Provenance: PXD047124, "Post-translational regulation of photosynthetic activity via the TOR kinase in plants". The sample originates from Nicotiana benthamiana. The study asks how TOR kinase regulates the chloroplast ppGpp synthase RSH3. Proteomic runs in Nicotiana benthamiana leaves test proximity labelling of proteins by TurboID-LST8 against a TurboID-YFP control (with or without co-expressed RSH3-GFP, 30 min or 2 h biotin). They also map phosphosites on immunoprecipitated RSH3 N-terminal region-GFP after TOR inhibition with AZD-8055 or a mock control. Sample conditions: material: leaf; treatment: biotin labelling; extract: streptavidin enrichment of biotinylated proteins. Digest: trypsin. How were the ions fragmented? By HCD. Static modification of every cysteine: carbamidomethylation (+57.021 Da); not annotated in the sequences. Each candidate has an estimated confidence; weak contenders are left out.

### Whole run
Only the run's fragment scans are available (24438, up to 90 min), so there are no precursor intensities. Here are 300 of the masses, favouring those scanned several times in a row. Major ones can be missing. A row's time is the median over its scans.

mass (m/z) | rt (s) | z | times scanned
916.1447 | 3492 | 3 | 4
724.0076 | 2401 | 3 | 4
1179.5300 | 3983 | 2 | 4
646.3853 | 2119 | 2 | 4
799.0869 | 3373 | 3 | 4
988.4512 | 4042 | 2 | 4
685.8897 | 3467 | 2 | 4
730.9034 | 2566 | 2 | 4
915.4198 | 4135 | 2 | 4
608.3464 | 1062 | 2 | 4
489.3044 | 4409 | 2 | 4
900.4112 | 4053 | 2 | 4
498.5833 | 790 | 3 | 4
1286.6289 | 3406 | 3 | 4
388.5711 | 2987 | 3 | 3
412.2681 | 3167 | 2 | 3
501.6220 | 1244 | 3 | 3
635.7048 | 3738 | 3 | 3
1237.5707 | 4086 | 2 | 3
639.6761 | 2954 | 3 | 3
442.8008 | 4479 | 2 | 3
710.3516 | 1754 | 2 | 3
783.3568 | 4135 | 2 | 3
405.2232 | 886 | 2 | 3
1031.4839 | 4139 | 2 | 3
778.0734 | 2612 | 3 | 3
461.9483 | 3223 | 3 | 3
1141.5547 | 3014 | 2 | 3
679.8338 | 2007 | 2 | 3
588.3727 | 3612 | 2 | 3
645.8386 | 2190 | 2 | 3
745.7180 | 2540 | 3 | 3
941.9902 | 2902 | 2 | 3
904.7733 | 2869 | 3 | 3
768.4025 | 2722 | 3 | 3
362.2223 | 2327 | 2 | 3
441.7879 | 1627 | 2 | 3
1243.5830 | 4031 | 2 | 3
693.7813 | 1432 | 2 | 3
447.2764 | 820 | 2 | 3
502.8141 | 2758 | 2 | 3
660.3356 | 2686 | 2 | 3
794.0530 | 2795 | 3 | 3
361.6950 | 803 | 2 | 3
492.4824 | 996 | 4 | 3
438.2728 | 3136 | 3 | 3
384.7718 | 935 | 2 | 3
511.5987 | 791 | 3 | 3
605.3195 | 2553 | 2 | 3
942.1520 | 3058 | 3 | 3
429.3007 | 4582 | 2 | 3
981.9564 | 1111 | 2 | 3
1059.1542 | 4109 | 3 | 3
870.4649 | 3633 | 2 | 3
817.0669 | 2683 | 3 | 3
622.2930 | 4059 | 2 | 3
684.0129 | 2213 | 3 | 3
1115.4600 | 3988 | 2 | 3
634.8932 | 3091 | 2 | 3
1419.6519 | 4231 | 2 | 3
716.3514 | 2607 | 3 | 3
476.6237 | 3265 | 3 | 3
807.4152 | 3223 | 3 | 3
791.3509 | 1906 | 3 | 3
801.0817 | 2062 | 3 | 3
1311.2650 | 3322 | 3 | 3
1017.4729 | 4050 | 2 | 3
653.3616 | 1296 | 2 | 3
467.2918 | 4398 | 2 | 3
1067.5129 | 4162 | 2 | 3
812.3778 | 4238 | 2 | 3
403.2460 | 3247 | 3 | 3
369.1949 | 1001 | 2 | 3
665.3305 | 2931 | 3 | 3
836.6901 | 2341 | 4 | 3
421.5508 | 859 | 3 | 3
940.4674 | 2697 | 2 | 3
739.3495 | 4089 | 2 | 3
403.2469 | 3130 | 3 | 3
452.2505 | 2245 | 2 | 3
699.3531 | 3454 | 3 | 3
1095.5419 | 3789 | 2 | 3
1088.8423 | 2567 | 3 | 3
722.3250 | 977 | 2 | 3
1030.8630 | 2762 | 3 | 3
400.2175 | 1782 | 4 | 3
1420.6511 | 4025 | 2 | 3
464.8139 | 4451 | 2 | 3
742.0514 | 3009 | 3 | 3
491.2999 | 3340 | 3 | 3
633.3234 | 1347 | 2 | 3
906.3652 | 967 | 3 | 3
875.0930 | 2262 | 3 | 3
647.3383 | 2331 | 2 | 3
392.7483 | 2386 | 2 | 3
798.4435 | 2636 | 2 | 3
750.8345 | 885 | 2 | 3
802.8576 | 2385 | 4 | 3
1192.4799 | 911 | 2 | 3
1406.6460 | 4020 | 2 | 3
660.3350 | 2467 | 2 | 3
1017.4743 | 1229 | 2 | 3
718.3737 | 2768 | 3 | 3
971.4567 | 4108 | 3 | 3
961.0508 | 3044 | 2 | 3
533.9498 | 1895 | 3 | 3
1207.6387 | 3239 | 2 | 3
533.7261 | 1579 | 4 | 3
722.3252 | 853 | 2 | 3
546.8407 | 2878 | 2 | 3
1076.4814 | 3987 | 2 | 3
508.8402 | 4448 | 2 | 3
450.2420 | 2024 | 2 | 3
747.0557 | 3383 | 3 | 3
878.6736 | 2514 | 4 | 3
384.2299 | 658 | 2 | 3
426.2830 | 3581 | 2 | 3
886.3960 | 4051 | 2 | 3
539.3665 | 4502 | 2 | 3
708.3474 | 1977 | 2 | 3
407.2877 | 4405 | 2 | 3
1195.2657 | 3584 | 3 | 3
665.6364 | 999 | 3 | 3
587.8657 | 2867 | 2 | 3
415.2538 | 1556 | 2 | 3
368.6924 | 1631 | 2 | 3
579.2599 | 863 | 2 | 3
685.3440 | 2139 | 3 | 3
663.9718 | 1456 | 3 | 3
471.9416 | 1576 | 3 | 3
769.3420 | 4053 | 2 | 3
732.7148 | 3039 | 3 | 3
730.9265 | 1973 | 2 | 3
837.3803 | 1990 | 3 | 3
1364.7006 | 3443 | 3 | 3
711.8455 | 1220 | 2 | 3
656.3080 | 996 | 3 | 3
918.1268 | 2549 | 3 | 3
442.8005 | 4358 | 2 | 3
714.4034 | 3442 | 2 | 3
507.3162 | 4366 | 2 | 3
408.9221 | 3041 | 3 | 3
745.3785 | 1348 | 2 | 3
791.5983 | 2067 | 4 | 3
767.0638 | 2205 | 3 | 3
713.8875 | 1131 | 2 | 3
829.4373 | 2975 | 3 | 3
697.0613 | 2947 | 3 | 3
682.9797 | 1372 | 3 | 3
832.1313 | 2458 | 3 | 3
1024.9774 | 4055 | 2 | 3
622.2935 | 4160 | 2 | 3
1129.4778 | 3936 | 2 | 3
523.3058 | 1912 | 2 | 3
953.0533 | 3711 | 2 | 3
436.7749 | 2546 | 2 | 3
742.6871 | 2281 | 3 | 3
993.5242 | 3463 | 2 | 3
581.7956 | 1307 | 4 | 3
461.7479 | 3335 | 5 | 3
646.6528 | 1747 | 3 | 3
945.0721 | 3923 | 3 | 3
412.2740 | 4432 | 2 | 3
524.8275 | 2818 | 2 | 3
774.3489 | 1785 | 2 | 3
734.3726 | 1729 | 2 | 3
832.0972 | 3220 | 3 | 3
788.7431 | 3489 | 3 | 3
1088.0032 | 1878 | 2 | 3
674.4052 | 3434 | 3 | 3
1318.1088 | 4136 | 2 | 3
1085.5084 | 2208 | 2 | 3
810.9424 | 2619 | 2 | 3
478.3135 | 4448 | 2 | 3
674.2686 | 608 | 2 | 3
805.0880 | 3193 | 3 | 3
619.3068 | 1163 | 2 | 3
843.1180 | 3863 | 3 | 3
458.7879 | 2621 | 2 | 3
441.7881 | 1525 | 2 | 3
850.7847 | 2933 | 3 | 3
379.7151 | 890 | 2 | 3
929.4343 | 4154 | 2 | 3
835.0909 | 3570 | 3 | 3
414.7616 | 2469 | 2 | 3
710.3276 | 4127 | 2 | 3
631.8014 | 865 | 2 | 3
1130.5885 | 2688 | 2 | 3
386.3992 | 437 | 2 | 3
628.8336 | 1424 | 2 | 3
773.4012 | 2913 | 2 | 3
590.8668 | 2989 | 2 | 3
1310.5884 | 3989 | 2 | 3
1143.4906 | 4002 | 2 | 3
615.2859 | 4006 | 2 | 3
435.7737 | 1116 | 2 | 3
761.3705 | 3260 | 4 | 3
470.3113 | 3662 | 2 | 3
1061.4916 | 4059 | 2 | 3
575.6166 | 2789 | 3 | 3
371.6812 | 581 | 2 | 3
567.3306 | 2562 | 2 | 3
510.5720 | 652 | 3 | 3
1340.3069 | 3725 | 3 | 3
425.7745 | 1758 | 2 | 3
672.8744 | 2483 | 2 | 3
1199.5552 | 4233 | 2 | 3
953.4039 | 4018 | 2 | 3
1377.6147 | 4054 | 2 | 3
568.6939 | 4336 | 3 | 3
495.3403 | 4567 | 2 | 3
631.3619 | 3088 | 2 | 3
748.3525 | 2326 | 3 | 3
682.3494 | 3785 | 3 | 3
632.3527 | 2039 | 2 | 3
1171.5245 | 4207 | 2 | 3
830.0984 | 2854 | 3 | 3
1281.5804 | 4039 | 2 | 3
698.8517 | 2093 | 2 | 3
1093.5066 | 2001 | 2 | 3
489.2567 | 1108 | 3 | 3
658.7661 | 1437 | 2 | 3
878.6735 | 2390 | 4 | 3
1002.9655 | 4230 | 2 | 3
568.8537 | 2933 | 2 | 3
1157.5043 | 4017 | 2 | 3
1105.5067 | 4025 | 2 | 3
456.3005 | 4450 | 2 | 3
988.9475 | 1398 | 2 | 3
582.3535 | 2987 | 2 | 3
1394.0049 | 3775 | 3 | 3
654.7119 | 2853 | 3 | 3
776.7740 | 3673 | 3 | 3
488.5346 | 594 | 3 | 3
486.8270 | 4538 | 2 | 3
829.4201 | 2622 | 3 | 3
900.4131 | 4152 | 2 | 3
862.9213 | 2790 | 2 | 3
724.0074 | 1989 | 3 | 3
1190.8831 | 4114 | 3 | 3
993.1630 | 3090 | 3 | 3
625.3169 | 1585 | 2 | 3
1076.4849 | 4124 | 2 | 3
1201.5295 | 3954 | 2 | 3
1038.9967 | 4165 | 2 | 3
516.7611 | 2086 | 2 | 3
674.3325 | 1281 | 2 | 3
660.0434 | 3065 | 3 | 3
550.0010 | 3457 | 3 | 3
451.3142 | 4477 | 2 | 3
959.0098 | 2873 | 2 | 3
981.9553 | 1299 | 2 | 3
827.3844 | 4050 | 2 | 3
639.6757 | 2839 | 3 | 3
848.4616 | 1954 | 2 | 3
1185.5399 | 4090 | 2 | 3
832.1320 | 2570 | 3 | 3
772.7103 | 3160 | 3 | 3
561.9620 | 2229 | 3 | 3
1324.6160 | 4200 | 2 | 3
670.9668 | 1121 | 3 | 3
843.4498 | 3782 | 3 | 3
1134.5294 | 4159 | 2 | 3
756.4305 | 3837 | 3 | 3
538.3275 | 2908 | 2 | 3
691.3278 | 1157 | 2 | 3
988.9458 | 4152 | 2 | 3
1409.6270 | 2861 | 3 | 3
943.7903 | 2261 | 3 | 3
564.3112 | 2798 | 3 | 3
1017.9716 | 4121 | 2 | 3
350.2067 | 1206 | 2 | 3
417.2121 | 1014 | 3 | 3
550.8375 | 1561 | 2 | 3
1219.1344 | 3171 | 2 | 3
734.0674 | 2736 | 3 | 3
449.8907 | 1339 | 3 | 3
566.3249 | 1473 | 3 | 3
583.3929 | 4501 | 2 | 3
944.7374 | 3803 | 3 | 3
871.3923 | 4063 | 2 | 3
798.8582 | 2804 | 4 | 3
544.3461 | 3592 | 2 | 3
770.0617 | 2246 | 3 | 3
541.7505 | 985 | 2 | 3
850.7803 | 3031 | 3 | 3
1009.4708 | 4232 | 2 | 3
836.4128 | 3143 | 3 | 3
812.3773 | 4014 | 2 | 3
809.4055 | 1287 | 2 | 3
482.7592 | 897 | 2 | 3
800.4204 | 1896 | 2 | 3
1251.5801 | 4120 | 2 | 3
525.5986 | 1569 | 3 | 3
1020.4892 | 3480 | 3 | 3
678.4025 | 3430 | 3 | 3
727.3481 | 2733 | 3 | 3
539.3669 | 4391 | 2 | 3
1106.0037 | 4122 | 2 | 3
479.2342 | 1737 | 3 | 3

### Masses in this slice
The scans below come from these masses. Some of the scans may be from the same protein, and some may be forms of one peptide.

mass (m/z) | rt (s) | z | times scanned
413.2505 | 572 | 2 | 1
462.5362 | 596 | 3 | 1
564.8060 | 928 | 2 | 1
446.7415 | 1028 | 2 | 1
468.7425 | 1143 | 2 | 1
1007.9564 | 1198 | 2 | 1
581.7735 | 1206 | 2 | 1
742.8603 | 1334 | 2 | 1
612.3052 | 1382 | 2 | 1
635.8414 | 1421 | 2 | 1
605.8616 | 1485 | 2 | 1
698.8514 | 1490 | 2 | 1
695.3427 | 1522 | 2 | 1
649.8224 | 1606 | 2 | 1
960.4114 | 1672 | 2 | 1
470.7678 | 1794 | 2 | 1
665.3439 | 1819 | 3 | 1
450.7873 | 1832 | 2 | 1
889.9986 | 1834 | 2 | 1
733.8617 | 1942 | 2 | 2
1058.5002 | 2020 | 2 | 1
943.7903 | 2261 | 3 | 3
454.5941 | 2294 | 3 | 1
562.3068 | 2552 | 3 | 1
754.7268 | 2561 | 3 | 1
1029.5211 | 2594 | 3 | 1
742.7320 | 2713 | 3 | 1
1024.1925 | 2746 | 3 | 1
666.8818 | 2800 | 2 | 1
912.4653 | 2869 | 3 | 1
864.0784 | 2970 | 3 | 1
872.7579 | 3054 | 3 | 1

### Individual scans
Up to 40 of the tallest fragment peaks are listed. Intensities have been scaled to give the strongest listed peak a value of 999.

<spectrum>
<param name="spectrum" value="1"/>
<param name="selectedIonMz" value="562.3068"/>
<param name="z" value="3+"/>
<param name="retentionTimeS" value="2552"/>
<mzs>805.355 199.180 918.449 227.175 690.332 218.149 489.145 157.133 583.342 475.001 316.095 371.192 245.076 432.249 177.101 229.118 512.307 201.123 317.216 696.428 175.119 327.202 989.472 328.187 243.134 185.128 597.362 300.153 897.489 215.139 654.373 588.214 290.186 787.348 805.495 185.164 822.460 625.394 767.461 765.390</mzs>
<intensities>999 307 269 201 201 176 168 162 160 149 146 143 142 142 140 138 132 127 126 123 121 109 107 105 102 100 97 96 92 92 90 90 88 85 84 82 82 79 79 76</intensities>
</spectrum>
Match: LLVDLAAAIDEEDVAK
Probability: 0.99
Also possible: n/a
Protein: Alpha-soluble NSF attachment protein (LOC107779618, A0A1S3YTM9, Nicotiana tabacum)
Peak assignments: 157.133 (internal LA-CO) | 185.128 (internal LA) | 199.180 (a2) | 201.123 (y2-NH3) | 218.149 (y2) | 227.175 (b2) | 229.118 (internal DL) | 245.076 (internal DE) | 300.153 (internal DLA) | 317.216 (y3) | 327.202 (internal LAAA) | 328.187 (internal LVD) | 371.192 (internal DLAA) | 432.249 (y4) | 489.145 (internal DEED) | 625.394 (b6) | 690.332 (y6) | 696.428 (b7) | 767.461 (b8) | 787.348 (y7-H2O) | 805.355 (y7) | 918.449 (y8) | 989.472 (y9)

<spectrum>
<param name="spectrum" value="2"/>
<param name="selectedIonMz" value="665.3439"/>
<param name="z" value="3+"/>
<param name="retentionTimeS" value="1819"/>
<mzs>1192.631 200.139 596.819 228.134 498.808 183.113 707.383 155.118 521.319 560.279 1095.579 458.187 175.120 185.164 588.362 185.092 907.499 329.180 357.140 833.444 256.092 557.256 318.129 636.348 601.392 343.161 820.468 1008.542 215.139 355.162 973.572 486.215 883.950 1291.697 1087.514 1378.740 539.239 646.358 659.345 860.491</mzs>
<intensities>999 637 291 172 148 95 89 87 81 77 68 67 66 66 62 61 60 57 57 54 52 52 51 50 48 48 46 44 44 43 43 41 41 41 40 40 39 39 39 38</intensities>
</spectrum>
Match: NITTDASVPSTSLADAFKR
Probability: 0.99
Also possible: n/a
Protein: non-specific serine/threonine protein kinase (LOC104220295, A0A1U7W592, Nicotiana sylvestris)
Peak assignments: 175.120 (y1) | 185.092 (internal PS) | 200.139 (a2) | 215.139 (internal IT) | 228.134 (b2) | 318.129 (internal TTD) | 329.180 (b3) | 521.319 (y4) | 596.819 (y11++) | 636.348 (y5) | 646.358 (y12++) | 659.345 (p-H2O+++) | 707.383 (y6) | 820.468 (y7) | 883.950 (y17++) | 907.499 (y8) | 1008.542 (y9) | 1087.514 (b11) | 1095.579 (y10) | 1192.631 (y11) | 1291.697 (y12) | 1378.740 (y13)

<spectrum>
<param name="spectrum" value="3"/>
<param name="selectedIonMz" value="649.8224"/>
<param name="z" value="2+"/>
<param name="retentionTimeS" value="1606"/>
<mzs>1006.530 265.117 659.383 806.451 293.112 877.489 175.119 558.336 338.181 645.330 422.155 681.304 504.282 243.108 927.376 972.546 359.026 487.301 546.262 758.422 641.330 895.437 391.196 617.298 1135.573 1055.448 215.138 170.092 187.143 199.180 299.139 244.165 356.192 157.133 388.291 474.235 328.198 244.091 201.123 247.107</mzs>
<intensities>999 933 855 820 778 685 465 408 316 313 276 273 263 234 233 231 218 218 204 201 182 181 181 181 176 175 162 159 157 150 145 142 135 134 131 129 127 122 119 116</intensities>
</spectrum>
Match: YEEAFTAALQR
Probability: 0.99
Also possible: n/a
Protein: Enhancer of mRNA-decapping protein 4-like (LOC104212448, A0A1U7UVF3, Nicotiana sylvestris)
Peak assignments: 175.119 (y1) | 265.117 (a2) | 293.112 (b2) | 391.196 (internal AFTA) | 422.155 (b3) | 487.301 (y4) | 558.336 (y5) | 659.383 (y6) | 806.451 (y7) | 877.489 (y8) | 1006.530 (y9) | 1135.573 (y10)

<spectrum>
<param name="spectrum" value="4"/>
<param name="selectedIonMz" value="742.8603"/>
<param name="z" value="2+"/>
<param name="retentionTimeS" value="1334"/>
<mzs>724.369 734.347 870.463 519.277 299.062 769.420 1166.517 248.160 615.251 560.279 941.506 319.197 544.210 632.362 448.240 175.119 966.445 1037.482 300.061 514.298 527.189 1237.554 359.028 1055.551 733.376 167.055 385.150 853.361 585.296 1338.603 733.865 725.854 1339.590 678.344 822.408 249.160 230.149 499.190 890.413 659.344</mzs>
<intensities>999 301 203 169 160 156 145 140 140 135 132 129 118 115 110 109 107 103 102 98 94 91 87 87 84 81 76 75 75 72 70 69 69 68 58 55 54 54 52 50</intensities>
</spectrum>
Match: [-17.0265]-QGFNNATHLAEATK
Probability: 0.99
Also possible: n/a
Protein: non-specific serine/threonine protein kinase (LOC104220295, A0A1U7W592, Nicotiana sylvestris)
Peak assignments: 230.149 (y2-H2O) | 248.160 (y2) | 319.197 (y3) | 448.240 (y4) | 519.277 (y5) | 527.189 (b5-NH3) | 544.210 (b5) | 585.296 (y11++) | 615.251 (b6) | 632.362 (y6) | 678.344 (y13-H2O++) | 733.865 (p-H2O++) | 734.347 (p-NH3++) | 769.420 (y7) | 853.361 (b8) | 870.463 (y8) | 941.506 (y9) | 966.445 (b9) | 1037.482 (b10) | 1055.551 (y10) | 1166.517 (b11) | 1237.554 (b12) | 1338.603 (b13)

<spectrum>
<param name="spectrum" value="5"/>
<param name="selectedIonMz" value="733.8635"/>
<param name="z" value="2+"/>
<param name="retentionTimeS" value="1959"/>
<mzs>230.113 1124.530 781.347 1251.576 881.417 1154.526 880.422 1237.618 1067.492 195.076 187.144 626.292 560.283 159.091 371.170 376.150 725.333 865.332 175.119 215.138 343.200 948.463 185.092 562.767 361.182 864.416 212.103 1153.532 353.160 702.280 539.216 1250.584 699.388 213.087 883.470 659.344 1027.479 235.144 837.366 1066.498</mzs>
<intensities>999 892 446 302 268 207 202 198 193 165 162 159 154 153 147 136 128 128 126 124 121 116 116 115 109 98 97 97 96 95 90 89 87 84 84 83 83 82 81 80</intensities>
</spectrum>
Match: TQLPYDYYYLK
Probability: 0.99
Also possible: n/a
Protein: Transmembrane 9 superfamily member (LOC104237337, A0A1U7XCG8, Nicotiana sylvestris)
Peak assignments: 212.103 (b2-H2O) | 213.087 (b2-NH3) | 230.113 (b2) | 343.200 (b3) | 376.150 (internal PYD) | 539.216 (internal PYDY) | 562.767 (y8++) | 702.280 (internal PYDYY) | 864.416 (y6) | 881.417 (b7) | 1027.479 (y7) | 1124.530 (y8) | 1237.618 (y9)

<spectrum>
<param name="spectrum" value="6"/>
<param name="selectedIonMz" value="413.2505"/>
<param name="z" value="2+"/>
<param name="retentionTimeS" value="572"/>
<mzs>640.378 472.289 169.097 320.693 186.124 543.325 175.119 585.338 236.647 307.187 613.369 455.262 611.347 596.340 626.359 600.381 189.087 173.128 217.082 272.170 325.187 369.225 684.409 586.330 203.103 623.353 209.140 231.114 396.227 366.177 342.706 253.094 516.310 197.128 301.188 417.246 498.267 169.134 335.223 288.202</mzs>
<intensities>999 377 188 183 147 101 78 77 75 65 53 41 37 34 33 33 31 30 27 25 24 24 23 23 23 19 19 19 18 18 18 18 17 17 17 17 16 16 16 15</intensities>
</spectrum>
Match: GKPAPSIR
Probability: 0.99
Also possible: n/a
Protein: Nuclear transport factor 2 (LOC107783662, A0AC58TT18, Nicotiana tabacum)
Peak assignments: 169.097 (b2-NH3) | 175.119 (y1) | 186.124 (b2) | 236.647 (y4++) | 288.202 (y2) | 320.693 (y6++) | 455.262 (y4-NH3) | 472.289 (y4) | 543.325 (y5) | 623.353 (y6-NH3) | 640.378 (y6)

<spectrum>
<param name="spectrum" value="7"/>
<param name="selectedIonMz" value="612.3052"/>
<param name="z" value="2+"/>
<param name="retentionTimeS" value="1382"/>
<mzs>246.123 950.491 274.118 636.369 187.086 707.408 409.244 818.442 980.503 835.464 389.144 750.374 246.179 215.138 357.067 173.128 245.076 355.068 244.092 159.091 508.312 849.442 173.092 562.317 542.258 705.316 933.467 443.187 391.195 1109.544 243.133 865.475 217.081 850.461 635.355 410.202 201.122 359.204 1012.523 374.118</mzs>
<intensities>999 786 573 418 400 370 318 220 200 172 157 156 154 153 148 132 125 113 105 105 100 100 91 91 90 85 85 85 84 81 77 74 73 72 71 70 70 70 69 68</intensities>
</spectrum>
Match: SWDQAGAVYVK
Probability: 0.99
Also possible: n/a
Protein: Alpha-soluble NSF attachment protein (LOC107779618, A0A1S3YTM9, Nicotiana tabacum)
Peak assignments: 159.091 (Imm-W) | 244.092 (internal DQ) | 246.123 (a2) | 246.179 (y2) | 274.118 (b2) | 389.144 (b3) | 391.195 (internal GAVY) | 409.244 (y3) | 508.312 (y4) | 562.317 (y5-NH3) | 636.369 (y6) | 707.408 (y7) | 818.442 (y8-NH3) | 835.464 (y8) | 933.467 (y9-NH3) | 950.491 (y9)

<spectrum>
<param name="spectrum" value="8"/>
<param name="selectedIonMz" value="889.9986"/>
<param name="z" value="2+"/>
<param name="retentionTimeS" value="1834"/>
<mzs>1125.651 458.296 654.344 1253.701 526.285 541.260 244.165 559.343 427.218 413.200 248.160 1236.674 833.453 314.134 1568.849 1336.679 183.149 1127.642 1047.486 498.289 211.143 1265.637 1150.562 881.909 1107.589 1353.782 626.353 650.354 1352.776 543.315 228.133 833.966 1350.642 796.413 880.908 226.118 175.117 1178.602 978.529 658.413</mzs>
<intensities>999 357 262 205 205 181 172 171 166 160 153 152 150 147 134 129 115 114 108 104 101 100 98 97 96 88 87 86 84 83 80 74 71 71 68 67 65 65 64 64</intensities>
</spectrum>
Match: LPSEVQPQLEVTPITK
Probability: 0.99
Also possible: n/a
Protein: a variant or close relative of Enhancer of mRNA-decapping protein 4-like (LOC104212448, A0A1U7UVF3, Nicotiana sylvestris)
Peak assignments: 183.149 (a2) | 211.143 (b2) | 226.118 (internal QP) | 228.133 (internal VQ) | 248.160 (y2) | 314.134 (internal PSE) | 413.200 (internal PSEV) | 427.218 (b4) | 458.296 (y4) | 498.289 (a5) | 526.285 (b5) | 541.260 (internal PSEVQ) | 559.343 (y5) | 626.353 (a6) | 654.344 (b6) | 658.413 (y6) | 833.453 (y15++) | 1125.651 (y10) | 1236.674 (y11-NH3) | 1253.701 (y11) | 1352.776 (y12) | 1353.782 (y12 isotope) | 1568.849 (y14)

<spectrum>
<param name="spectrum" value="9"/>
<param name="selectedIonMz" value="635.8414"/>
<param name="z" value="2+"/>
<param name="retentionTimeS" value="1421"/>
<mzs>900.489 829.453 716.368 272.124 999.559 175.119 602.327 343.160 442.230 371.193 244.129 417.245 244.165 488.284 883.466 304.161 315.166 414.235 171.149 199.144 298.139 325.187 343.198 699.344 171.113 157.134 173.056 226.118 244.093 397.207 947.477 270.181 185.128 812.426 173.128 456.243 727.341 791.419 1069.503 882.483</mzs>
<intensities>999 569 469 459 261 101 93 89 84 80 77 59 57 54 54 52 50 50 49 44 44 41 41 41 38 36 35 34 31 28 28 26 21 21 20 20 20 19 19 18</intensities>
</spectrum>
Match: GDVVAINNALER
Probability: 0.99
Also possible: n/a
Protein: Alpha-soluble NSF attachment protein (LOC107779618, A0A1S3YTM9, Nicotiana tabacum)
Peak assignments: 157.134 (internal AI-CO) | 171.113 (internal VA) | 171.149 (internal VV-CO) | 173.056 (b2) | 175.119 (y1) | 185.128 (internal AI) | 199.144 (internal VV) | 244.129 (a3) | 270.181 (internal VVA) | 272.124 (b3) | 304.161 (y2) | 343.198 (a4) | 371.193 (b4) | 414.235 (a5) | 417.245 (y3) | 442.230 (b5) | 488.284 (y4) | 602.327 (y5) | 699.344 (y6-NH3) | 716.368 (y6) | 812.426 (y7-NH3) | 829.453 (y7) | 882.483 (y8-H2O) | 883.466 (y8-NH3) | 900.489 (y8) | 999.559 (y9)

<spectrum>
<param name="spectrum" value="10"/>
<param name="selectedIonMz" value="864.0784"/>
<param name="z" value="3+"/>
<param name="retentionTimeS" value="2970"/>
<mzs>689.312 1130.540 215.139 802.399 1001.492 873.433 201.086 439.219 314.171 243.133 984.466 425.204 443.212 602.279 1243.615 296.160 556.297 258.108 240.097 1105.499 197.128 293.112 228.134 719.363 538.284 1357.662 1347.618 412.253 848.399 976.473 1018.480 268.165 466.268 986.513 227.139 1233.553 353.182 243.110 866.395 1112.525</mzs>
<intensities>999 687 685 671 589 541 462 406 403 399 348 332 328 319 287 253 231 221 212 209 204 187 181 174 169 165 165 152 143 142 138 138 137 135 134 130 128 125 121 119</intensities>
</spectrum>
Match: EIAELYEQEQNLEQAISYYEK
Probability: 0.99
Also possible: n/a
Protein: a variant or close relative of Alpha-soluble NSF attachment protein (LOC107779618, A0A1S3YTM9, Nicotiana tabacum)
Peak assignments: 201.086 (internal AE) | 215.139 (a2) | 228.134 (internal NL) | 240.097 (internal EQ-H2O) | 243.110 (internal QN) | 243.133 (b2) | 258.108 (internal EQ) | 293.112 (internal YE) | 296.160 (b3-H2O) | 314.171 (b3) | 425.204 (b4-H2O) | 439.219 (y3) | 443.212 (b4) | 538.284 (b5-H2O) | 556.297 (b5) | 602.279 (y4) | 689.312 (y5) | 719.363 (b6) | 802.399 (y6) | 848.399 (b7) | 873.433 (y7) | 976.473 (b8) | 984.466 (y8-NH3) | 1001.492 (y8) | 1105.499 (b9) | 1112.525 (y9-H2O) | 1130.540 (y9) | 1233.553 (b10) | 1243.615 (y10) | 1347.618 (b11) | 1357.662 (y11)

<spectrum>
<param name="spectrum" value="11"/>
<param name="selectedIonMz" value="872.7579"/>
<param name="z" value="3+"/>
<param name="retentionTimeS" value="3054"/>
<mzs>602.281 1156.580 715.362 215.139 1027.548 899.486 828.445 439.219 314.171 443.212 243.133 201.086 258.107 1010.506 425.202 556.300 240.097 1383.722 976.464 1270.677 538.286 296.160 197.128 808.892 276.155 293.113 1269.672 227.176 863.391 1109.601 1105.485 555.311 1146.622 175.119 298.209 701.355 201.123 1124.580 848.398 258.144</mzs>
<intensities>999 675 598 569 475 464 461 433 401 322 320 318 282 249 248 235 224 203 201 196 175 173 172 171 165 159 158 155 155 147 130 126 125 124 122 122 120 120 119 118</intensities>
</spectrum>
Match: EIAELYEQEQNLEQAIIYYEK
Probability: 0.90
Also possible: n/a
Protein: Alpha-soluble NSF attachment protein (LOC107779618, A0A1S3YTM9, Nicotiana tabacum)
Peak assignments: 201.086 (internal AE) | 215.139 (a2) | 227.176 (internal II) | 240.097 (internal EQ-H2O) | 243.133 (b2) | 258.107 (internal EQ) | 258.144 (y2-H2O) | 276.155 (y2) | 293.113 (internal YE) | 296.160 (b3-H2O) | 314.171 (b3) | 425.202 (b4-H2O) | 439.219 (y3) | 443.212 (b4) | 538.286 (b5-H2O) | 556.300 (b5) | 602.281 (y4) | 701.355 (b6-H2O) | 715.362 (y5) | 828.445 (y6) | 848.398 (b7) | 899.486 (y7) | 976.464 (b8) | 1010.506 (y8-NH3) | 1027.548 (y8) | 1105.485 (b9) | 1156.580 (y9) | 1269.672 (y10) | 1270.677 (y10 isotope) | 1383.722 (y11)

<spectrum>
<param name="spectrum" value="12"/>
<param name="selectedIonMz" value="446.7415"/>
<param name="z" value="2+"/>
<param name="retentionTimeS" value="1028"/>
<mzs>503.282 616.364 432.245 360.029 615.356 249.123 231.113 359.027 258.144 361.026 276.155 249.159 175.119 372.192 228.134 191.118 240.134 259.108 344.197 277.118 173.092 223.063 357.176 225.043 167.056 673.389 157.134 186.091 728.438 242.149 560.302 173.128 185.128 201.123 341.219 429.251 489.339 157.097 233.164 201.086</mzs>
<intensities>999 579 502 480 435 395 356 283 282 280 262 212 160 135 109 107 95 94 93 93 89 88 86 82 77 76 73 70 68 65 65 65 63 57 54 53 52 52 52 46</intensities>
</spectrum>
Match: EFIAGVEK
Probability: 0.99
Also possible: n/a
Protein: Uncharacterized protein LOC104218248 (LOC104218248, A0A1U7VFZ6, Nicotiana sylvestris)
Peak assignments: 157.097 (internal GV) | 157.134 (internal IA-CO) | 185.128 (internal IA) | 228.134 (internal AGV) | 242.149 (internal IAG) | 249.123 (a2) | 258.144 (y2-H2O) | 259.108 (b2-H2O) | 276.155 (y2) | 277.118 (b2) | 341.219 (internal IAGV) | 357.176 (internal AGVE) | 372.192 (b3-H2O) | 432.245 (y4) | 503.282 (y5) | 616.364 (y6)

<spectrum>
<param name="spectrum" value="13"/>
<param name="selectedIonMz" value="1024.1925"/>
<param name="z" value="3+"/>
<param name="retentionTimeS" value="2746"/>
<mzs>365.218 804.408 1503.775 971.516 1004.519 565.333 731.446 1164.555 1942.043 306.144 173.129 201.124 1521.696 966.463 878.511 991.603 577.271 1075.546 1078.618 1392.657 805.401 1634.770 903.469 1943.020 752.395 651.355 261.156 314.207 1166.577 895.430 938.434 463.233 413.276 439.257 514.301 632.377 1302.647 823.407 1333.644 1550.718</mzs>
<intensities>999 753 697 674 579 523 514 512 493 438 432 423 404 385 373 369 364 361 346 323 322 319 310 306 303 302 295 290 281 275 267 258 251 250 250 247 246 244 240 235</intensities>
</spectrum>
Match: TVPPAVPGIVFLSGGQSEEEATVNLNAMNK at M+1
Probability: 0.90
Also possible: n/a
Protein: Fructose-bisphosphate aldolase (LOC104245697, A0A1U7YCG5, Nicotiana sylvestris)
Peak assignments: 173.129 (a2) | 201.124 (b2) | 261.156 (y2) | 365.218 (internal VPPA) | 463.233 (y4) | 514.301 (internal PGIVF) | 565.333 (b6) | 577.271 (y5) | 804.408 (y7) | 903.469 (y8) | 1004.519 (y9) | 1075.546 (y10) | 1078.618 (b11) | 1302.647 (y25++) | 1333.644 (y12)

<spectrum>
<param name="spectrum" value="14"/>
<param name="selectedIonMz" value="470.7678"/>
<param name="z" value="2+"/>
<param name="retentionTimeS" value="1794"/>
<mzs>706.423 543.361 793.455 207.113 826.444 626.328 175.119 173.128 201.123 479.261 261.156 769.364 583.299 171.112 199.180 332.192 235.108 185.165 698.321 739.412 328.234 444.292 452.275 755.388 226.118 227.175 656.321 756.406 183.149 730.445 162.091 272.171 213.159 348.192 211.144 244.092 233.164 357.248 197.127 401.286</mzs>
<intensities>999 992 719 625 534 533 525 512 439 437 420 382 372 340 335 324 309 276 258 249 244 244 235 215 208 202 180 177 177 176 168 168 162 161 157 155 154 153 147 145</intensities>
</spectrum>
Match: FSYAAILR
Probability: 0.85
Also possible: n/a
Protein: Nuclear transport factor 2 (LOC107783662, A0AC58TT18, Nicotiana tabacum)
Peak assignments: 175.119 (y1) | 207.113 (a2) | 235.108 (b2) | 401.286 (y3) | 543.361 (y5) | 706.423 (y6) | 793.455 (y7)

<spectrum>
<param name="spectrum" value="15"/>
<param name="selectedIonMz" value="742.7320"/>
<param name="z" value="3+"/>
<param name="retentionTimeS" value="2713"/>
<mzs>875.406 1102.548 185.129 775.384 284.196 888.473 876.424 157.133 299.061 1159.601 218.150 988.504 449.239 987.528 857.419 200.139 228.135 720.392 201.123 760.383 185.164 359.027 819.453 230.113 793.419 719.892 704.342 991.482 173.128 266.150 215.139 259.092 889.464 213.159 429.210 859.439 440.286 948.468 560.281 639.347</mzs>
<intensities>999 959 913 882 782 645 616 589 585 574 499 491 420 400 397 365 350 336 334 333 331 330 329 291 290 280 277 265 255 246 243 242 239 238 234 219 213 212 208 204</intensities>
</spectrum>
Match: ALVVGISLEEINLDENDAIAK
Probability: 0.90
Also possible: n/a
Protein: Uncharacterized protein LOC104218248 (LOC104218248, A0A1U7VFZ6, Nicotiana sylvestris)
Peak assignments: 157.133 (a2) | 185.129 (b2) | 200.139 (y2-H2O) | 201.123 (y2-NH3) | 218.150 (y2) | 284.196 (b3) | 440.286 (b5) | 760.383 (y7) | 875.406 (y8)

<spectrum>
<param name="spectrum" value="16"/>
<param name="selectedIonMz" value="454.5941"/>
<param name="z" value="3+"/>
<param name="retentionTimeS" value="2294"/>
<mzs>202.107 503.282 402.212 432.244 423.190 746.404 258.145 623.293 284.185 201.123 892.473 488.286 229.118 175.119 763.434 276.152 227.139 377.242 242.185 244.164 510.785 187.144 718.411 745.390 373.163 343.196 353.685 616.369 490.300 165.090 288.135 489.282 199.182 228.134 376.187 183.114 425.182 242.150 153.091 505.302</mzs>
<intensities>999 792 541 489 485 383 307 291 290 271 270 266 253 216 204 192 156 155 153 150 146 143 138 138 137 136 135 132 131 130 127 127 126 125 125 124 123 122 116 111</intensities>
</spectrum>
Against scan 12, this peptide measures about 469.29 Da heavier. Shared peaks include scan 12's y2, y4, y5 and y6. Shifted by that mass: scan 12's b2 to 746.404 (b6 here).
Match: LDLKEFIAGVEK
Probability: 0.99
Also possible: n/a
Protein: a variant or close relative of Uncharacterized protein LOC104218248 (LOC104218248, A0A1U7VFZ6, Nicotiana sylvestris)
Peak assignments: 201.123 (a2) | 227.139 (b4-NH3++) | 228.134 (internal AGV) | 229.118 (b2) | 242.150 (internal IAG) | 258.145 (y2-H2O) | 276.152 (y2) | 432.244 (y4) | 503.282 (y5) | 510.785 (y9++) | 616.369 (y6) | 718.411 (a6) | 746.404 (b6) | 763.434 (y7) | 892.473 (y8)

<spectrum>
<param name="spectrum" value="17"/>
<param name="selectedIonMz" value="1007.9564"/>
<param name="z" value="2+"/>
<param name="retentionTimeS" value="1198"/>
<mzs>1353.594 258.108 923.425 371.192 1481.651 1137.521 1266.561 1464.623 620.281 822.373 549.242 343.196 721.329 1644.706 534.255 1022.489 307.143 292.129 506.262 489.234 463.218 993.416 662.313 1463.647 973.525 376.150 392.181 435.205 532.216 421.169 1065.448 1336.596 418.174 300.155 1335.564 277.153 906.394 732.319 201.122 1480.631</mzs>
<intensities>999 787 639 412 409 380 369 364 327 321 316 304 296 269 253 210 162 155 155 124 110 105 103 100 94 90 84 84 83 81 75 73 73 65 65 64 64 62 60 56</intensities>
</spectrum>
Match: AADLYQSEDVTTTANQCK
Probability: 0.99
Also possible: n/a
Protein: a variant or close relative of Alpha-soluble NSF attachment protein (LOC107779618, A0A1S3YTM9, Nicotiana tabacum)
Peak assignments: 201.122 (internal VT) | 258.108 (b3) | 277.153 (internal LY) | 292.129 (internal YQ) | 300.155 (internal ADL) | 307.143 (y2) | 343.196 (a4) | 371.192 (b4) | 392.181 (internal DLY) | 418.174 (y3-NH3) | 435.205 (y3) | 463.218 (internal ADLY) | 506.262 (a5) | 532.216 (y4-NH3) | 534.255 (b5) | 549.242 (y4) | 620.281 (y5) | 662.313 (b6) | 721.329 (y6) | 732.319 (b7-NH3) | 822.373 (y7) | 906.394 (y8-NH3) | 923.425 (y8) | 993.416 (b9) | 1022.489 (y9) | 1137.521 (y10) | 1266.561 (y11) | 1353.594 (y12) | 1463.647 (y13-H2O) | 1464.623 (y13-NH3) | 1481.651 (y13) | 1644.706 (y14)

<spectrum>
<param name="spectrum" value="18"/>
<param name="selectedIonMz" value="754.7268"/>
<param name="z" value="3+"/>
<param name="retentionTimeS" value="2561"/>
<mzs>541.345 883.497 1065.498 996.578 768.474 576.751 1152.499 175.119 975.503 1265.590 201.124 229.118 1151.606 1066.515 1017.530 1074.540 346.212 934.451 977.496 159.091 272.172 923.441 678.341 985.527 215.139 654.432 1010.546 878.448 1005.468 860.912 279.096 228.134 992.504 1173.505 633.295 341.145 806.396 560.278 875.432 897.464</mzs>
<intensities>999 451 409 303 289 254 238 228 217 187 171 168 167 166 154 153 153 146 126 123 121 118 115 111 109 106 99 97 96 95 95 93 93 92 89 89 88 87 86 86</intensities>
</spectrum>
Match: IDDEYRVNM[+15.9949]ILDNLPVAVR at M+1
Probability: 0.99
Also possible: n/a
Protein: Transmembrane 9 superfamily member (LOC104237337, A0A1U7XCG8, Nicotiana sylvestris)
Peak assignments: 175.119 (y1) | 201.124 (a2) | 228.134 (internal NL) | 229.118 (b2) | 541.345 (y5) | 576.751 (b9++) | 633.295 (b10++) | 654.432 (y6) | 768.474 (y7) | 860.912 (b14++) | 883.497 (y8) | 996.578 (y9) | 1005.468 (b8) | 1074.540 (y18++) | 1152.499 (b9) | 1265.590 (b10)

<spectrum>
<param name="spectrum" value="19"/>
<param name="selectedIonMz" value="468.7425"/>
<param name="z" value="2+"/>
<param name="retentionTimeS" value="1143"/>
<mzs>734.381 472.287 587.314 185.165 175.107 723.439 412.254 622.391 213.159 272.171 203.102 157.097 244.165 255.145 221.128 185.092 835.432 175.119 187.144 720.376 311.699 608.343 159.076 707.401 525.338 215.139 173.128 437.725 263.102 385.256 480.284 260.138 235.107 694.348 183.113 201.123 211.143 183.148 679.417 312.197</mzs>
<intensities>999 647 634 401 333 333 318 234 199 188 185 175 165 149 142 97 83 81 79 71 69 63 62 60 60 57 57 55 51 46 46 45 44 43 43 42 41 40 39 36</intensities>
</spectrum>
Match: TTFDSIPR
Probability: 0.99
Also possible: n/a
Protein: Ras-related protein RABA5c-like (LOC104238862, A0A1U7XYP6, Nicotiana sylvestris)
Peak assignments: 173.128 (internal SI-CO) | 175.107 (a2) | 175.119 (y1) | 183.113 (internal SI-H2O) | 183.148 (internal IP-CO) | 185.092 (b2-H2O) | 201.123 (internal SI) | 203.102 (b2) | 211.143 (internal IP) | 235.107 (internal FD-CO) | 255.145 (y2-NH3) | 263.102 (internal FD) | 272.171 (y2) | 385.256 (y3) | 472.287 (y4) | 587.314 (y5) | 734.381 (y6) | 835.432 (y7)

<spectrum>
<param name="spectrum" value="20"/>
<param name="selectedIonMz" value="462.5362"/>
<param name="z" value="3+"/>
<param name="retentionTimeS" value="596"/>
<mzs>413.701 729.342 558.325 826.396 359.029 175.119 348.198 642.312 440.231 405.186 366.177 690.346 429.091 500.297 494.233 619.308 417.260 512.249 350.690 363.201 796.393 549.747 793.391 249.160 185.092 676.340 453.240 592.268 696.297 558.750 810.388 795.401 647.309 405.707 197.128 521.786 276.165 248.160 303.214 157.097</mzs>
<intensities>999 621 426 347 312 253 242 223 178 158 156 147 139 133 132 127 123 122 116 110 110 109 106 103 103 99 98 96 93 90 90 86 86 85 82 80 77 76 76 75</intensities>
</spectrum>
Match: DGPEGDDTHVSTR
Probability: 0.90
Also possible: n/a
Protein: non-specific serine/threonine protein kinase (LOC104220573, A0A1U7VTU0, Nicotiana sylvestris)
Peak assignments: 175.119 (y1) | 276.165 (y2) | 350.690 (y6++) | 363.201 (y3) | 405.186 (y11+++) | 494.233 (y9++) | 549.747 (y10-H2O++) | 558.750 (y10++)

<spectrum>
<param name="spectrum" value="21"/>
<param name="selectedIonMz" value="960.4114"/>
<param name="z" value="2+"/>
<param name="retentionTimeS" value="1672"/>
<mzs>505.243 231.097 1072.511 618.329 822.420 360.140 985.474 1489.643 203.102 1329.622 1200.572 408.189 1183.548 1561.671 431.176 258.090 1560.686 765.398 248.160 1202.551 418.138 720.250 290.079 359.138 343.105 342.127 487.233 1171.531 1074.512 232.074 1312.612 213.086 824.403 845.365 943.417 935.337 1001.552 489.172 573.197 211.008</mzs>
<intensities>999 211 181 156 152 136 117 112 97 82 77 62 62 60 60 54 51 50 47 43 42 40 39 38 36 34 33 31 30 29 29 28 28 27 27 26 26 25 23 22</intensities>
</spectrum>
Match: TEEACEQSYGFLPCTK
Probability: 0.99
Also possible: n/a
Protein: Uncharacterized protein LOC104218248 (LOC104218248, A0A1U7VFZ6, Nicotiana sylvestris)
Peak assignments: 203.102 (a2) | 213.086 (b2-H2O) | 231.097 (b2) | 232.074 (internal AC) | 248.160 (y2) | 258.090 (internal PC) | 290.079 (internal CE) | 342.127 (b3-H2O) | 359.138 (internal PCT) | 360.140 (b3) | 408.189 (y3) | 418.138 (internal CEQ) | 431.176 (b4) | 487.233 (y4-H2O) | 489.172 (internal ACEQ) | 505.243 (y4) | 573.197 (b5-H2O) | 618.329 (y5) | 720.250 (b6) | 765.398 (y6) | 822.420 (y7) | 845.365 (y14++) | 935.337 (b8) | 985.474 (y8) | 1072.511 (y9) | 1183.548 (y10-NH3) | 1200.572 (y10) | 1329.622 (y11) | 1489.643 (y12) | 1560.686 (y13)

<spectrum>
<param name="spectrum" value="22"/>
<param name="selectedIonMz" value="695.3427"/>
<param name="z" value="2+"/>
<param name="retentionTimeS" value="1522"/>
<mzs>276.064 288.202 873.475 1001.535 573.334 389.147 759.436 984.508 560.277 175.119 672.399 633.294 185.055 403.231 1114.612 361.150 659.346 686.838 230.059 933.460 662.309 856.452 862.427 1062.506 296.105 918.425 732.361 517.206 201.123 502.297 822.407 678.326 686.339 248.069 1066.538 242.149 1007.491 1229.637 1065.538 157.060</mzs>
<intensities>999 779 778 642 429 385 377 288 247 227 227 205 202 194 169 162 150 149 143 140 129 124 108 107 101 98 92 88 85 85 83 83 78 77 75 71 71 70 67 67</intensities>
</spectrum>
Match: CDIQNSVAVDLR
Probability: 0.99
Also possible: n/a
Protein: Uncharacterized protein LOC104218248 (LOC104218248, A0A1U7VFZ6, Nicotiana sylvestris)
Peak assignments: 175.119 (y1) | 242.149 (internal IQ) | 248.069 (a2) | 276.064 (b2) | 288.202 (y2) | 361.150 (a3) | 389.147 (b3) | 403.231 (y3) | 502.297 (y4) | 517.206 (b4) | 573.334 (y5) | 672.399 (y6) | 686.339 (p-H2O++) | 759.436 (y7) | 856.452 (y8-NH3) | 873.475 (y8) | 984.508 (y9-NH3) | 1001.535 (y9) | 1114.612 (y10) | 1229.637 (y11)

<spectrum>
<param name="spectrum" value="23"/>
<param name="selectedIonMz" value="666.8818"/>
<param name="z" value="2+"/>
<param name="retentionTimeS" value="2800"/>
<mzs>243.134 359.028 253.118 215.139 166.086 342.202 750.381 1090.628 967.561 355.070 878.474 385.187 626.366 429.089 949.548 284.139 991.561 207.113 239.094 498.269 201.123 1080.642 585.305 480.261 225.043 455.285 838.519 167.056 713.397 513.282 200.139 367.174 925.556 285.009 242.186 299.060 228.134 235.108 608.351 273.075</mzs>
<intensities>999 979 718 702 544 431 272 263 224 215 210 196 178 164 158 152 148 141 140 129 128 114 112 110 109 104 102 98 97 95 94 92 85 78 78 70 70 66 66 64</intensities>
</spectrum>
Match: LEVLKPWTLSF
Probability: 0.99
Also possible: n/a
Protein: Fructose-bisphosphate aldolase (LOC104245697, A0A1U7YCG5, Nicotiana sylvestris)
Peak assignments: 166.086 (y1) | 201.123 (internal LS) | 215.139 (a2) | 235.108 (y2-H2O) | 242.186 (internal LK) | 243.134 (b2) | 253.118 (y2) | 284.139 (internal PW) | 342.202 (b3) | 367.174 (internal PWT-H2O) | 385.187 (internal PWT) | 455.285 (b4) | 498.269 (internal PWTL) | 513.282 (internal KPWT) | 585.305 (internal PWTLS) | 750.381 (y6) | 878.474 (y7) | 949.548 (b8-H2O) | 967.561 (b8) | 991.561 (y8) | 1080.642 (b9) | 1090.628 (y9)

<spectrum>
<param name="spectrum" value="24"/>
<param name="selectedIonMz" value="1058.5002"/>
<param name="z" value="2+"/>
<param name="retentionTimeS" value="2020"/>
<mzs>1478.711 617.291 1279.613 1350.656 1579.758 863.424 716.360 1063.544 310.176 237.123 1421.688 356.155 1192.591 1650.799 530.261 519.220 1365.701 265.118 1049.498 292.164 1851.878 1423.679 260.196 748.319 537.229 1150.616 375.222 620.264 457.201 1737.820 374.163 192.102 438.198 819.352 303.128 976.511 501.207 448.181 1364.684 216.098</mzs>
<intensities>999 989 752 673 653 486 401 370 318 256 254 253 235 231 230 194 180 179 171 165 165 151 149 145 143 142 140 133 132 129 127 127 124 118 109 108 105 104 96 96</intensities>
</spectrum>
Match: YTGGSATGAASESLFVSGYKY
Probability: 0.99
Also possible: n/a
Protein: Fructose-bisphosphate aldolase (LOC104245697, A0A1U7YCG5, Nicotiana sylvestris)
Peak assignments: 216.098 (internal TGG) | 237.123 (a2) | 265.118 (b2) | 292.164 (y2-H2O) | 303.128 (internal TGGS) | 310.176 (y2) | 448.181 (b5-H2O) | 519.220 (b6-H2O) | 530.261 (y4) | 537.229 (b6) | 617.291 (y5) | 620.264 (b7-H2O) | 716.360 (y6) | 748.319 (b9-H2O) | 863.424 (y7) | 976.511 (y8) | 1049.498 (p-H2O++) | 1063.544 (y9) | 1192.591 (y10) | 1279.613 (y11) | 1350.656 (y12) | 1421.688 (y13) | 1478.711 (y14) | 1579.758 (y15) | 1650.799 (y16) | 1737.820 (y17) | 1851.878 (y19)

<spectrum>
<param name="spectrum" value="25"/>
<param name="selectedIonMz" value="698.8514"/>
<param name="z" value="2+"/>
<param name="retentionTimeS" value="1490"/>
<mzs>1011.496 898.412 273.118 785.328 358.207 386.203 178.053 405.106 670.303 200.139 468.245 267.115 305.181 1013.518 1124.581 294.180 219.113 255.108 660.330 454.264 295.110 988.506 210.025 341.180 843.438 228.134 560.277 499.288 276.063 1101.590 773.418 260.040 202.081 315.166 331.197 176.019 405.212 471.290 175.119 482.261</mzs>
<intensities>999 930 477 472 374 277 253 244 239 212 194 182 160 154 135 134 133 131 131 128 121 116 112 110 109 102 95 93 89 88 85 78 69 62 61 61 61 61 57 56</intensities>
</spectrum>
Match: ASNILLDSDYSAK
Probability: 0.99
Also possible: n/a
Protein: non-specific serine/threonine protein kinase (LOC104220573, A0A1U7VTU0, Nicotiana sylvestris)
Peak assignments: 200.139 (y2-H2O) | 202.081 (internal SN) | 228.134 (internal NI) | 255.108 (b3-H2O) | 273.118 (b3) | 305.181 (y3) | 315.166 (internal SNI) | 358.207 (a4) | 386.203 (b4) | 468.245 (y4) | 471.290 (a5) | 482.261 (b5-NH3) | 499.288 (b5) | 670.303 (y6) | 785.328 (y7) | 898.412 (y8) | 1011.496 (y9) | 1124.581 (y10)

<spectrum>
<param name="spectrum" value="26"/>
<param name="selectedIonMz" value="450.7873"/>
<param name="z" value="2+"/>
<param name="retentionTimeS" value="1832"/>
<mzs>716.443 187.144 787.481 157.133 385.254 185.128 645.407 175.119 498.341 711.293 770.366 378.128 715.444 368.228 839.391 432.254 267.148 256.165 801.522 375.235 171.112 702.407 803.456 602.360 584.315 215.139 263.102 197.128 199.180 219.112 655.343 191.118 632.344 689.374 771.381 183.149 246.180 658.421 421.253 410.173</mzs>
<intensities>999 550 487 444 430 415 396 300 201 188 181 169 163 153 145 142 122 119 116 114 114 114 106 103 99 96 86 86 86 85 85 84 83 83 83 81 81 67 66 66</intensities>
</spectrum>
Match: LAAFIPLR
Probability: 0.99
Also possible: n/a
Protein: ATPase family AAA domain-containing protein 1-like (LOC104235631, A0A1U7XA56, Nicotiana sylvestris)
Peak assignments: 157.133 (a2) | 175.119 (y1) | 185.128 (b2) | 191.118 (internal AF-CO) | 219.112 (internal AF) | 256.165 (b3) | 368.228 (y3-NH3) | 385.254 (y3) | 498.341 (y4) | 645.407 (y5) | 716.443 (y6) | 787.481 (y7)

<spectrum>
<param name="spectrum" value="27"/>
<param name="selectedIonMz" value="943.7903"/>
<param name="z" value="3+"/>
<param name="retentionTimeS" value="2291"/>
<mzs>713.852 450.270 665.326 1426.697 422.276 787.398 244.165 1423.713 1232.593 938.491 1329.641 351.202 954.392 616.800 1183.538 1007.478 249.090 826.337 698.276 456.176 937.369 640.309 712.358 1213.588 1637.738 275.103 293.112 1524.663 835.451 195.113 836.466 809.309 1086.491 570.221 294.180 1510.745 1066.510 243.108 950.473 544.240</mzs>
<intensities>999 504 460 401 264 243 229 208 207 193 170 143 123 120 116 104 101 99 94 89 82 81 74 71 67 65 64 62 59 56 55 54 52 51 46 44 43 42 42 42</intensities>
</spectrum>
Match: [+42.0106]-SYYNQQQPPVGVPPPQGYPPEGYPK
Probability: 0.99
Also possible: n/a
Protein: Cysteine-rich and transmembrane domain-containing protein A-like (LOC104243169, A0A1U7Y3U5, Nicotiana sylvestris)
Peak assignments: 195.113 (internal PP) | 243.108 (internal NQ) | 244.165 (y2) | 275.103 (b2-H2O) | 293.112 (b2) | 294.180 (internal PPV) | 351.202 (internal PPVG) | 450.270 (internal PPVGV) | 456.176 (b3) | 544.240 (internal PPEGY) | 570.221 (b4) | 616.800 (y11++) | 640.309 (internal PPPQGY) | 665.326 (y12++) | 698.276 (b5) | 713.852 (y13++) | 787.398 (y7) | 809.309 (b6-NH3) | 826.337 (b6) | 937.369 (b7-NH3) | 938.491 (y18++) | 954.392 (b7) | 1007.478 (y9) | 1232.593 (y11) | 1329.641 (y12) | 1426.697 (y13)

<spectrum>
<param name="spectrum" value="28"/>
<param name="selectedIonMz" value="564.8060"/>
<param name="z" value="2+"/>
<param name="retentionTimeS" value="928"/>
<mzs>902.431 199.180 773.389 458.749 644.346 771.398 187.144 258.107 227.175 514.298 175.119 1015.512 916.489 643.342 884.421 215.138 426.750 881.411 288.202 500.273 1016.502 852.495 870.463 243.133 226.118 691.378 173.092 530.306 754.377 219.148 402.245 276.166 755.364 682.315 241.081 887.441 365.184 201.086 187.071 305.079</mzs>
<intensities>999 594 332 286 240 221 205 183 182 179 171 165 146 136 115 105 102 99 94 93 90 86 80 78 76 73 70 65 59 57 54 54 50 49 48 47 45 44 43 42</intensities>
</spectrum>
Match: LLEENQNLR
Probability: 0.99
Also possible: n/a
Protein: Endoplasmic reticulum transmembrane protein (LOC104228393, A0A1U7WKR3, Nicotiana sylvestris)
Peak assignments: 175.119 (y1) | 199.180 (a2) | 215.138 (internal LE-CO) | 227.175 (b2) | 243.133 (internal LE) | 288.202 (y2) | 402.245 (y3) | 530.306 (y4) | 644.346 (y5) | 773.389 (y6) | 884.421 (y7-H2O) | 902.431 (y7) | 1015.512 (y8)

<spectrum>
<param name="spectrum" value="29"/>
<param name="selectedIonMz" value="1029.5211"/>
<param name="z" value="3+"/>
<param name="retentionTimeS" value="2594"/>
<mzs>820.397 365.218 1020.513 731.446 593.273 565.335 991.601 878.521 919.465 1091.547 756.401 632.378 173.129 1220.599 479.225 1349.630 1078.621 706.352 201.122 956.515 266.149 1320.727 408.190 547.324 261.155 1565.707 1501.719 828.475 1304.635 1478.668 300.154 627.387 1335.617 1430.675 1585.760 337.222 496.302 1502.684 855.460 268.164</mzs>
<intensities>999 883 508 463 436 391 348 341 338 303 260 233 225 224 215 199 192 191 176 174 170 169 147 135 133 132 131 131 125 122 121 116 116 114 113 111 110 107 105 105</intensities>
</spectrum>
Match: TVPPAVPGIVFLSGGQSEEEATVNLNAM[+15.9949]NK at M+1
Probability: 0.98
Also possible: n/a
Protein: Fructose-bisphosphate aldolase (LOC104245697, A0A1U7YCG5, Nicotiana sylvestris)
Peak assignments: 173.129 (a2) | 201.122 (b2) | 261.155 (y2) | 266.149 (internal PPA) | 268.164 (internal PAV) | 365.218 (internal VPPA) | 408.190 (y3) | 479.225 (y4) | 547.324 (b6-H2O) | 565.335 (b6) | 593.273 (y5) | 627.387 (internal PGIVFL) | 706.352 (y6) | 756.401 (y7-CH4SO) | 820.397 (y7) | 855.460 (y8-CH4SO) | 919.465 (y8) | 956.515 (y9-CH4SO) | 1020.513 (y9) | 1078.621 (b11) | 1091.547 (y10) | 1220.599 (y11) | 1349.630 (y12) | 1478.668 (y13) | 1565.707 (y14)

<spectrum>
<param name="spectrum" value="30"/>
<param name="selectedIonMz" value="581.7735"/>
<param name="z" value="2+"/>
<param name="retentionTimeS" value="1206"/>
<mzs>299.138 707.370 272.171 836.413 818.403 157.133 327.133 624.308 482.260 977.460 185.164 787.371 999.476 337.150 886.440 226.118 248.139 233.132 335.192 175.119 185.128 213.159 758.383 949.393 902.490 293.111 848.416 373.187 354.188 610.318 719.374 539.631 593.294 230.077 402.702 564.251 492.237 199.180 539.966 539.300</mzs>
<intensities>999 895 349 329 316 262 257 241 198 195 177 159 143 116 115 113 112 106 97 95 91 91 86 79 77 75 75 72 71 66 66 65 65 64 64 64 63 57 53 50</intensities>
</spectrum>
Match: YYEPQFSTK
Probability: 0.99
Also possible: n/a
Protein: Uncharacterized protein LOC104238174 (LOC104238174, A0A1U7XIS3, Nicotiana sylvestris)
Peak assignments: 226.118 (internal PQ) | 293.111 (internal YE) | 299.138 (a2) | 327.133 (b2) | 335.192 (y3) | 354.188 (y6++) | 373.187 (internal PQF) | 482.260 (y4) | 593.294 (y5-NH3) | 610.318 (y5) | 707.370 (y6) | 818.403 (y7-H2O) | 836.413 (y7) | 999.476 (y8)

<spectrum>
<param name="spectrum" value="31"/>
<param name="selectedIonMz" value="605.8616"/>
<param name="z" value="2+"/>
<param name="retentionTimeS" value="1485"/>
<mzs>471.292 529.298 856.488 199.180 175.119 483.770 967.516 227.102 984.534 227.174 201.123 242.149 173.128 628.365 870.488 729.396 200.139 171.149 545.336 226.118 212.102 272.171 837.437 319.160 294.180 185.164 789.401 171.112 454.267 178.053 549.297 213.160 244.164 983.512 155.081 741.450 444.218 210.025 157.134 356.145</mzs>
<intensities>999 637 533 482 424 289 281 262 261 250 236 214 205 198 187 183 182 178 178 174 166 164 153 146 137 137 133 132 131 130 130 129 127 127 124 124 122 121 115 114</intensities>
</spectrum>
Match: ILQGGTGIPNLK
Probability: 0.35
Also possible: LLQGGTGIPNLK (0.35)
These differ only by I and L, which have the same mass.
Protein: a variant or close relative of non-specific serine/threonine protein kinase (LOC104220295, A0A1U7W592, Nicotiana sylvestris), if the peptide is right
Peak assignments (top candidate): 199.180 (a2) | 227.174 (b2) | 454.267 (y4-NH3) | 471.292 (y4) | 483.770 (y10-H2O++) | 856.488 (y9) | 967.516 (y10-NH3) | 984.534 (y10)

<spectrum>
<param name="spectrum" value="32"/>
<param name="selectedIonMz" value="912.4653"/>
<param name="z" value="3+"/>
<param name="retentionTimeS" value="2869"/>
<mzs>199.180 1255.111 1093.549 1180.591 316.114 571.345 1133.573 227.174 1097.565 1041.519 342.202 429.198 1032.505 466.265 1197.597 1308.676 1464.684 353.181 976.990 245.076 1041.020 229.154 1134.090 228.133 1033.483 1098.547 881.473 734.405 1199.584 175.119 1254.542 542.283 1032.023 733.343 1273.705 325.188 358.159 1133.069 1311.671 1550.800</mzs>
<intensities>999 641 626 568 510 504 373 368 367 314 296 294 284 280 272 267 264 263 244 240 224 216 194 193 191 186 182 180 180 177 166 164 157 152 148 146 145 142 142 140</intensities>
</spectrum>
Match: not identified

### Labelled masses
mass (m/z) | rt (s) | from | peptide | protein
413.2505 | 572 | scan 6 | GKPAPSIR | Nuclear transport factor 2 (A0AC58TT18)
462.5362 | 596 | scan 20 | DGPEGDDTHVSTR | non-specific serine/threonine protein kinase (A0A1U7VTU0)
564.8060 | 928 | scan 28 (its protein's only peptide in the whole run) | LLEENQNLR | Endoplasmic reticulum transmembrane protein (A0A1U7WKR3) (rests on one peptide)
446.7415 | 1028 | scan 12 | EFIAGVEK | Uncharacterized protein LOC104218248 (A0A1U7VFZ6)
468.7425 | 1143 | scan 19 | TTFDSIPR | Ras-related protein RABA5c-like (A0A1U7XYP6)
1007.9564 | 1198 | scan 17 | AADLYQSEDVTTTANQCK | a variant or close relative of Alpha-soluble NSF attachment protein (A0A1S3YTM9)
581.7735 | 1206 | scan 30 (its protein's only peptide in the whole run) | YYEPQFSTK | Uncharacterized protein LOC104238174 (A0A1U7XIS3) (rests on one peptide)
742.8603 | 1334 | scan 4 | [-17.0265]-QGFNNATHLAEATK | non-specific serine/threonine protein kinase (A0A1U7W592)
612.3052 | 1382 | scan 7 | SWDQAGAVYVK | Alpha-soluble NSF attachment protein (A0A1S3YTM9)
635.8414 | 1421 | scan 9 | GDVVAINNALER | Alpha-soluble NSF attachment protein (A0A1S3YTM9)
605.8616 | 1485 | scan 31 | ILQGGTGIPNLK (only a guess) | a variant or close relative of non-specific serine/threonine protein kinase (A0A1U7W592), if the peptide is right
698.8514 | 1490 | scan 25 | ASNILLDSDYSAK | non-specific serine/threonine protein kinase (A0A1U7VTU0)
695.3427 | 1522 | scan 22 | CDIQNSVAVDLR | Uncharacterized protein LOC104218248 (A0A1U7VFZ6)
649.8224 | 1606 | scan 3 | YEEAFTAALQR | Enhancer of mRNA-decapping protein 4-like (A0A1U7UVF3)
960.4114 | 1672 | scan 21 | TEEACEQSYGFLPCTK | Uncharacterized protein LOC104218248 (A0A1U7VFZ6)
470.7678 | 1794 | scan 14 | FSYAAILR | Nuclear transport factor 2 (A0AC58TT18)
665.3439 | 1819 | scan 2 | NITTDASVPSTSLADAFKR | non-specific serine/threonine protein kinase (A0A1U7W592)
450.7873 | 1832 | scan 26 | LAAFIPLR | ATPase family AAA domain-containing protein 1-like (A0A1U7XA56)
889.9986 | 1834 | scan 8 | LPSEVQPQLEVTPITK | a variant or close relative of Enhancer of mRNA-decapping protein 4-like (A0A1U7UVF3)
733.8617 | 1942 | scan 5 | TQLPYDYYYLK | Transmembrane 9 superfamily member (A0A1U7XCG8)
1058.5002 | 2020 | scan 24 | YTGGSATGAASESLFVSGYKY | Fructose-bisphosphate aldolase (A0A1U7YCG5)
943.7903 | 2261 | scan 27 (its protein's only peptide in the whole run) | [+42.0106]-SYYNQQQPPVGVPPPQGYPPEGYPK | Cysteine-rich and transmembrane domain-containing protein A-like (A0A1U7Y3U5) (rests on one peptide)
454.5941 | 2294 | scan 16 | LDLKEFIAGVEK | a variant or close relative of Uncharacterized protein LOC104218248 (A0A1U7VFZ6)
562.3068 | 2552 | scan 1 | LLVDLAAAIDEEDVAK | Alpha-soluble NSF attachment protein (A0A1S3YTM9)
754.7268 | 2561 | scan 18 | IDDEYRVNM[+15.9949]ILDNLPVAVR at M+1 | Transmembrane 9 superfamily member (A0A1U7XCG8)
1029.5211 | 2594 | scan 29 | TVPPAVPGIVFLSGGQSEEEATVNLNAM[+15.9949]NK at M+1 | Fructose-bisphosphate aldolase (A0A1U7YCG5)
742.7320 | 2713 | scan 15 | ALVVGISLEEINLDENDAIAK | Uncharacterized protein LOC104218248 (A0A1U7VFZ6)
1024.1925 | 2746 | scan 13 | TVPPAVPGIVFLSGGQSEEEATVNLNAMNK at M+1 | Fructose-bisphosphate aldolase (A0A1U7YCG5)
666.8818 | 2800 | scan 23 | LEVLKPWTLSF | Fructose-bisphosphate aldolase (A0A1U7YCG5)
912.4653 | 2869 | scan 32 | unknown | -
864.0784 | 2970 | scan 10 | EIAELYEQEQNLEQAISYYEK | a variant or close relative of Alpha-soluble NSF attachment protein (A0A1S3YTM9)
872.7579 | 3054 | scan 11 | EIAELYEQEQNLEQAIIYYEK | Alpha-soluble NSF attachment protein (A0A1S3YTM9)

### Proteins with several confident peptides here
- Scans 1, 7, 9, 10, 11 and 17: 6 peptides of Alpha-soluble NSF attachment protein (LOC107779618, A0A1S3YTM9, Nicotiana tabacum) or of its close relatives.
- Scans 2 and 4: 2 peptides of non-specific serine/threonine protein kinase (LOC104220295, A0A1U7W592, Nicotiana sylvestris). These scans cover residues 329-342 and 368-386 of its 424 residues. Scan 31 may belong here too.
- Scans 3 and 8: 2 peptides of Enhancer of mRNA-decapping protein 4-like (LOC104212448, A0A1U7UVF3, Nicotiana sylvestris) or of its close relatives.
- Scans 5 and 18: 2 peptides of Transmembrane 9 superfamily member (LOC104237337, A0A1U7XCG8, Nicotiana sylvestris). These scans cover residues 54-64 and 122-140 of its 639 residues.
- Scans 6 and 14: 2 peptides of Nuclear transport factor 2 (LOC107783662, A0AC58TT18, Nicotiana tabacum). These scans cover residues 272-279 and 283-290 of its 460 residues.
- Scans 12, 15, 16, 21 and 22: 5 peptides of Uncharacterized protein LOC104218248 (LOC104218248, A0A1U7VFZ6, Nicotiana sylvestris) or of its close relatives.
- Scans 13, 23, 24 and 29: 3 peptides of Fructose-bisphosphate aldolase (LOC104245697, A0A1U7YCG5, Nicotiana sylvestris). These scans cover residues 254-294 and 337-357 of its 357 residues.
- Scans 20 and 25: 2 peptides of non-specific serine/threonine protein kinase (LOC104220573, A0A1U7VTU0, Nicotiana sylvestris). These scans cover residues 208-220 and 229-241 of its 442 residues.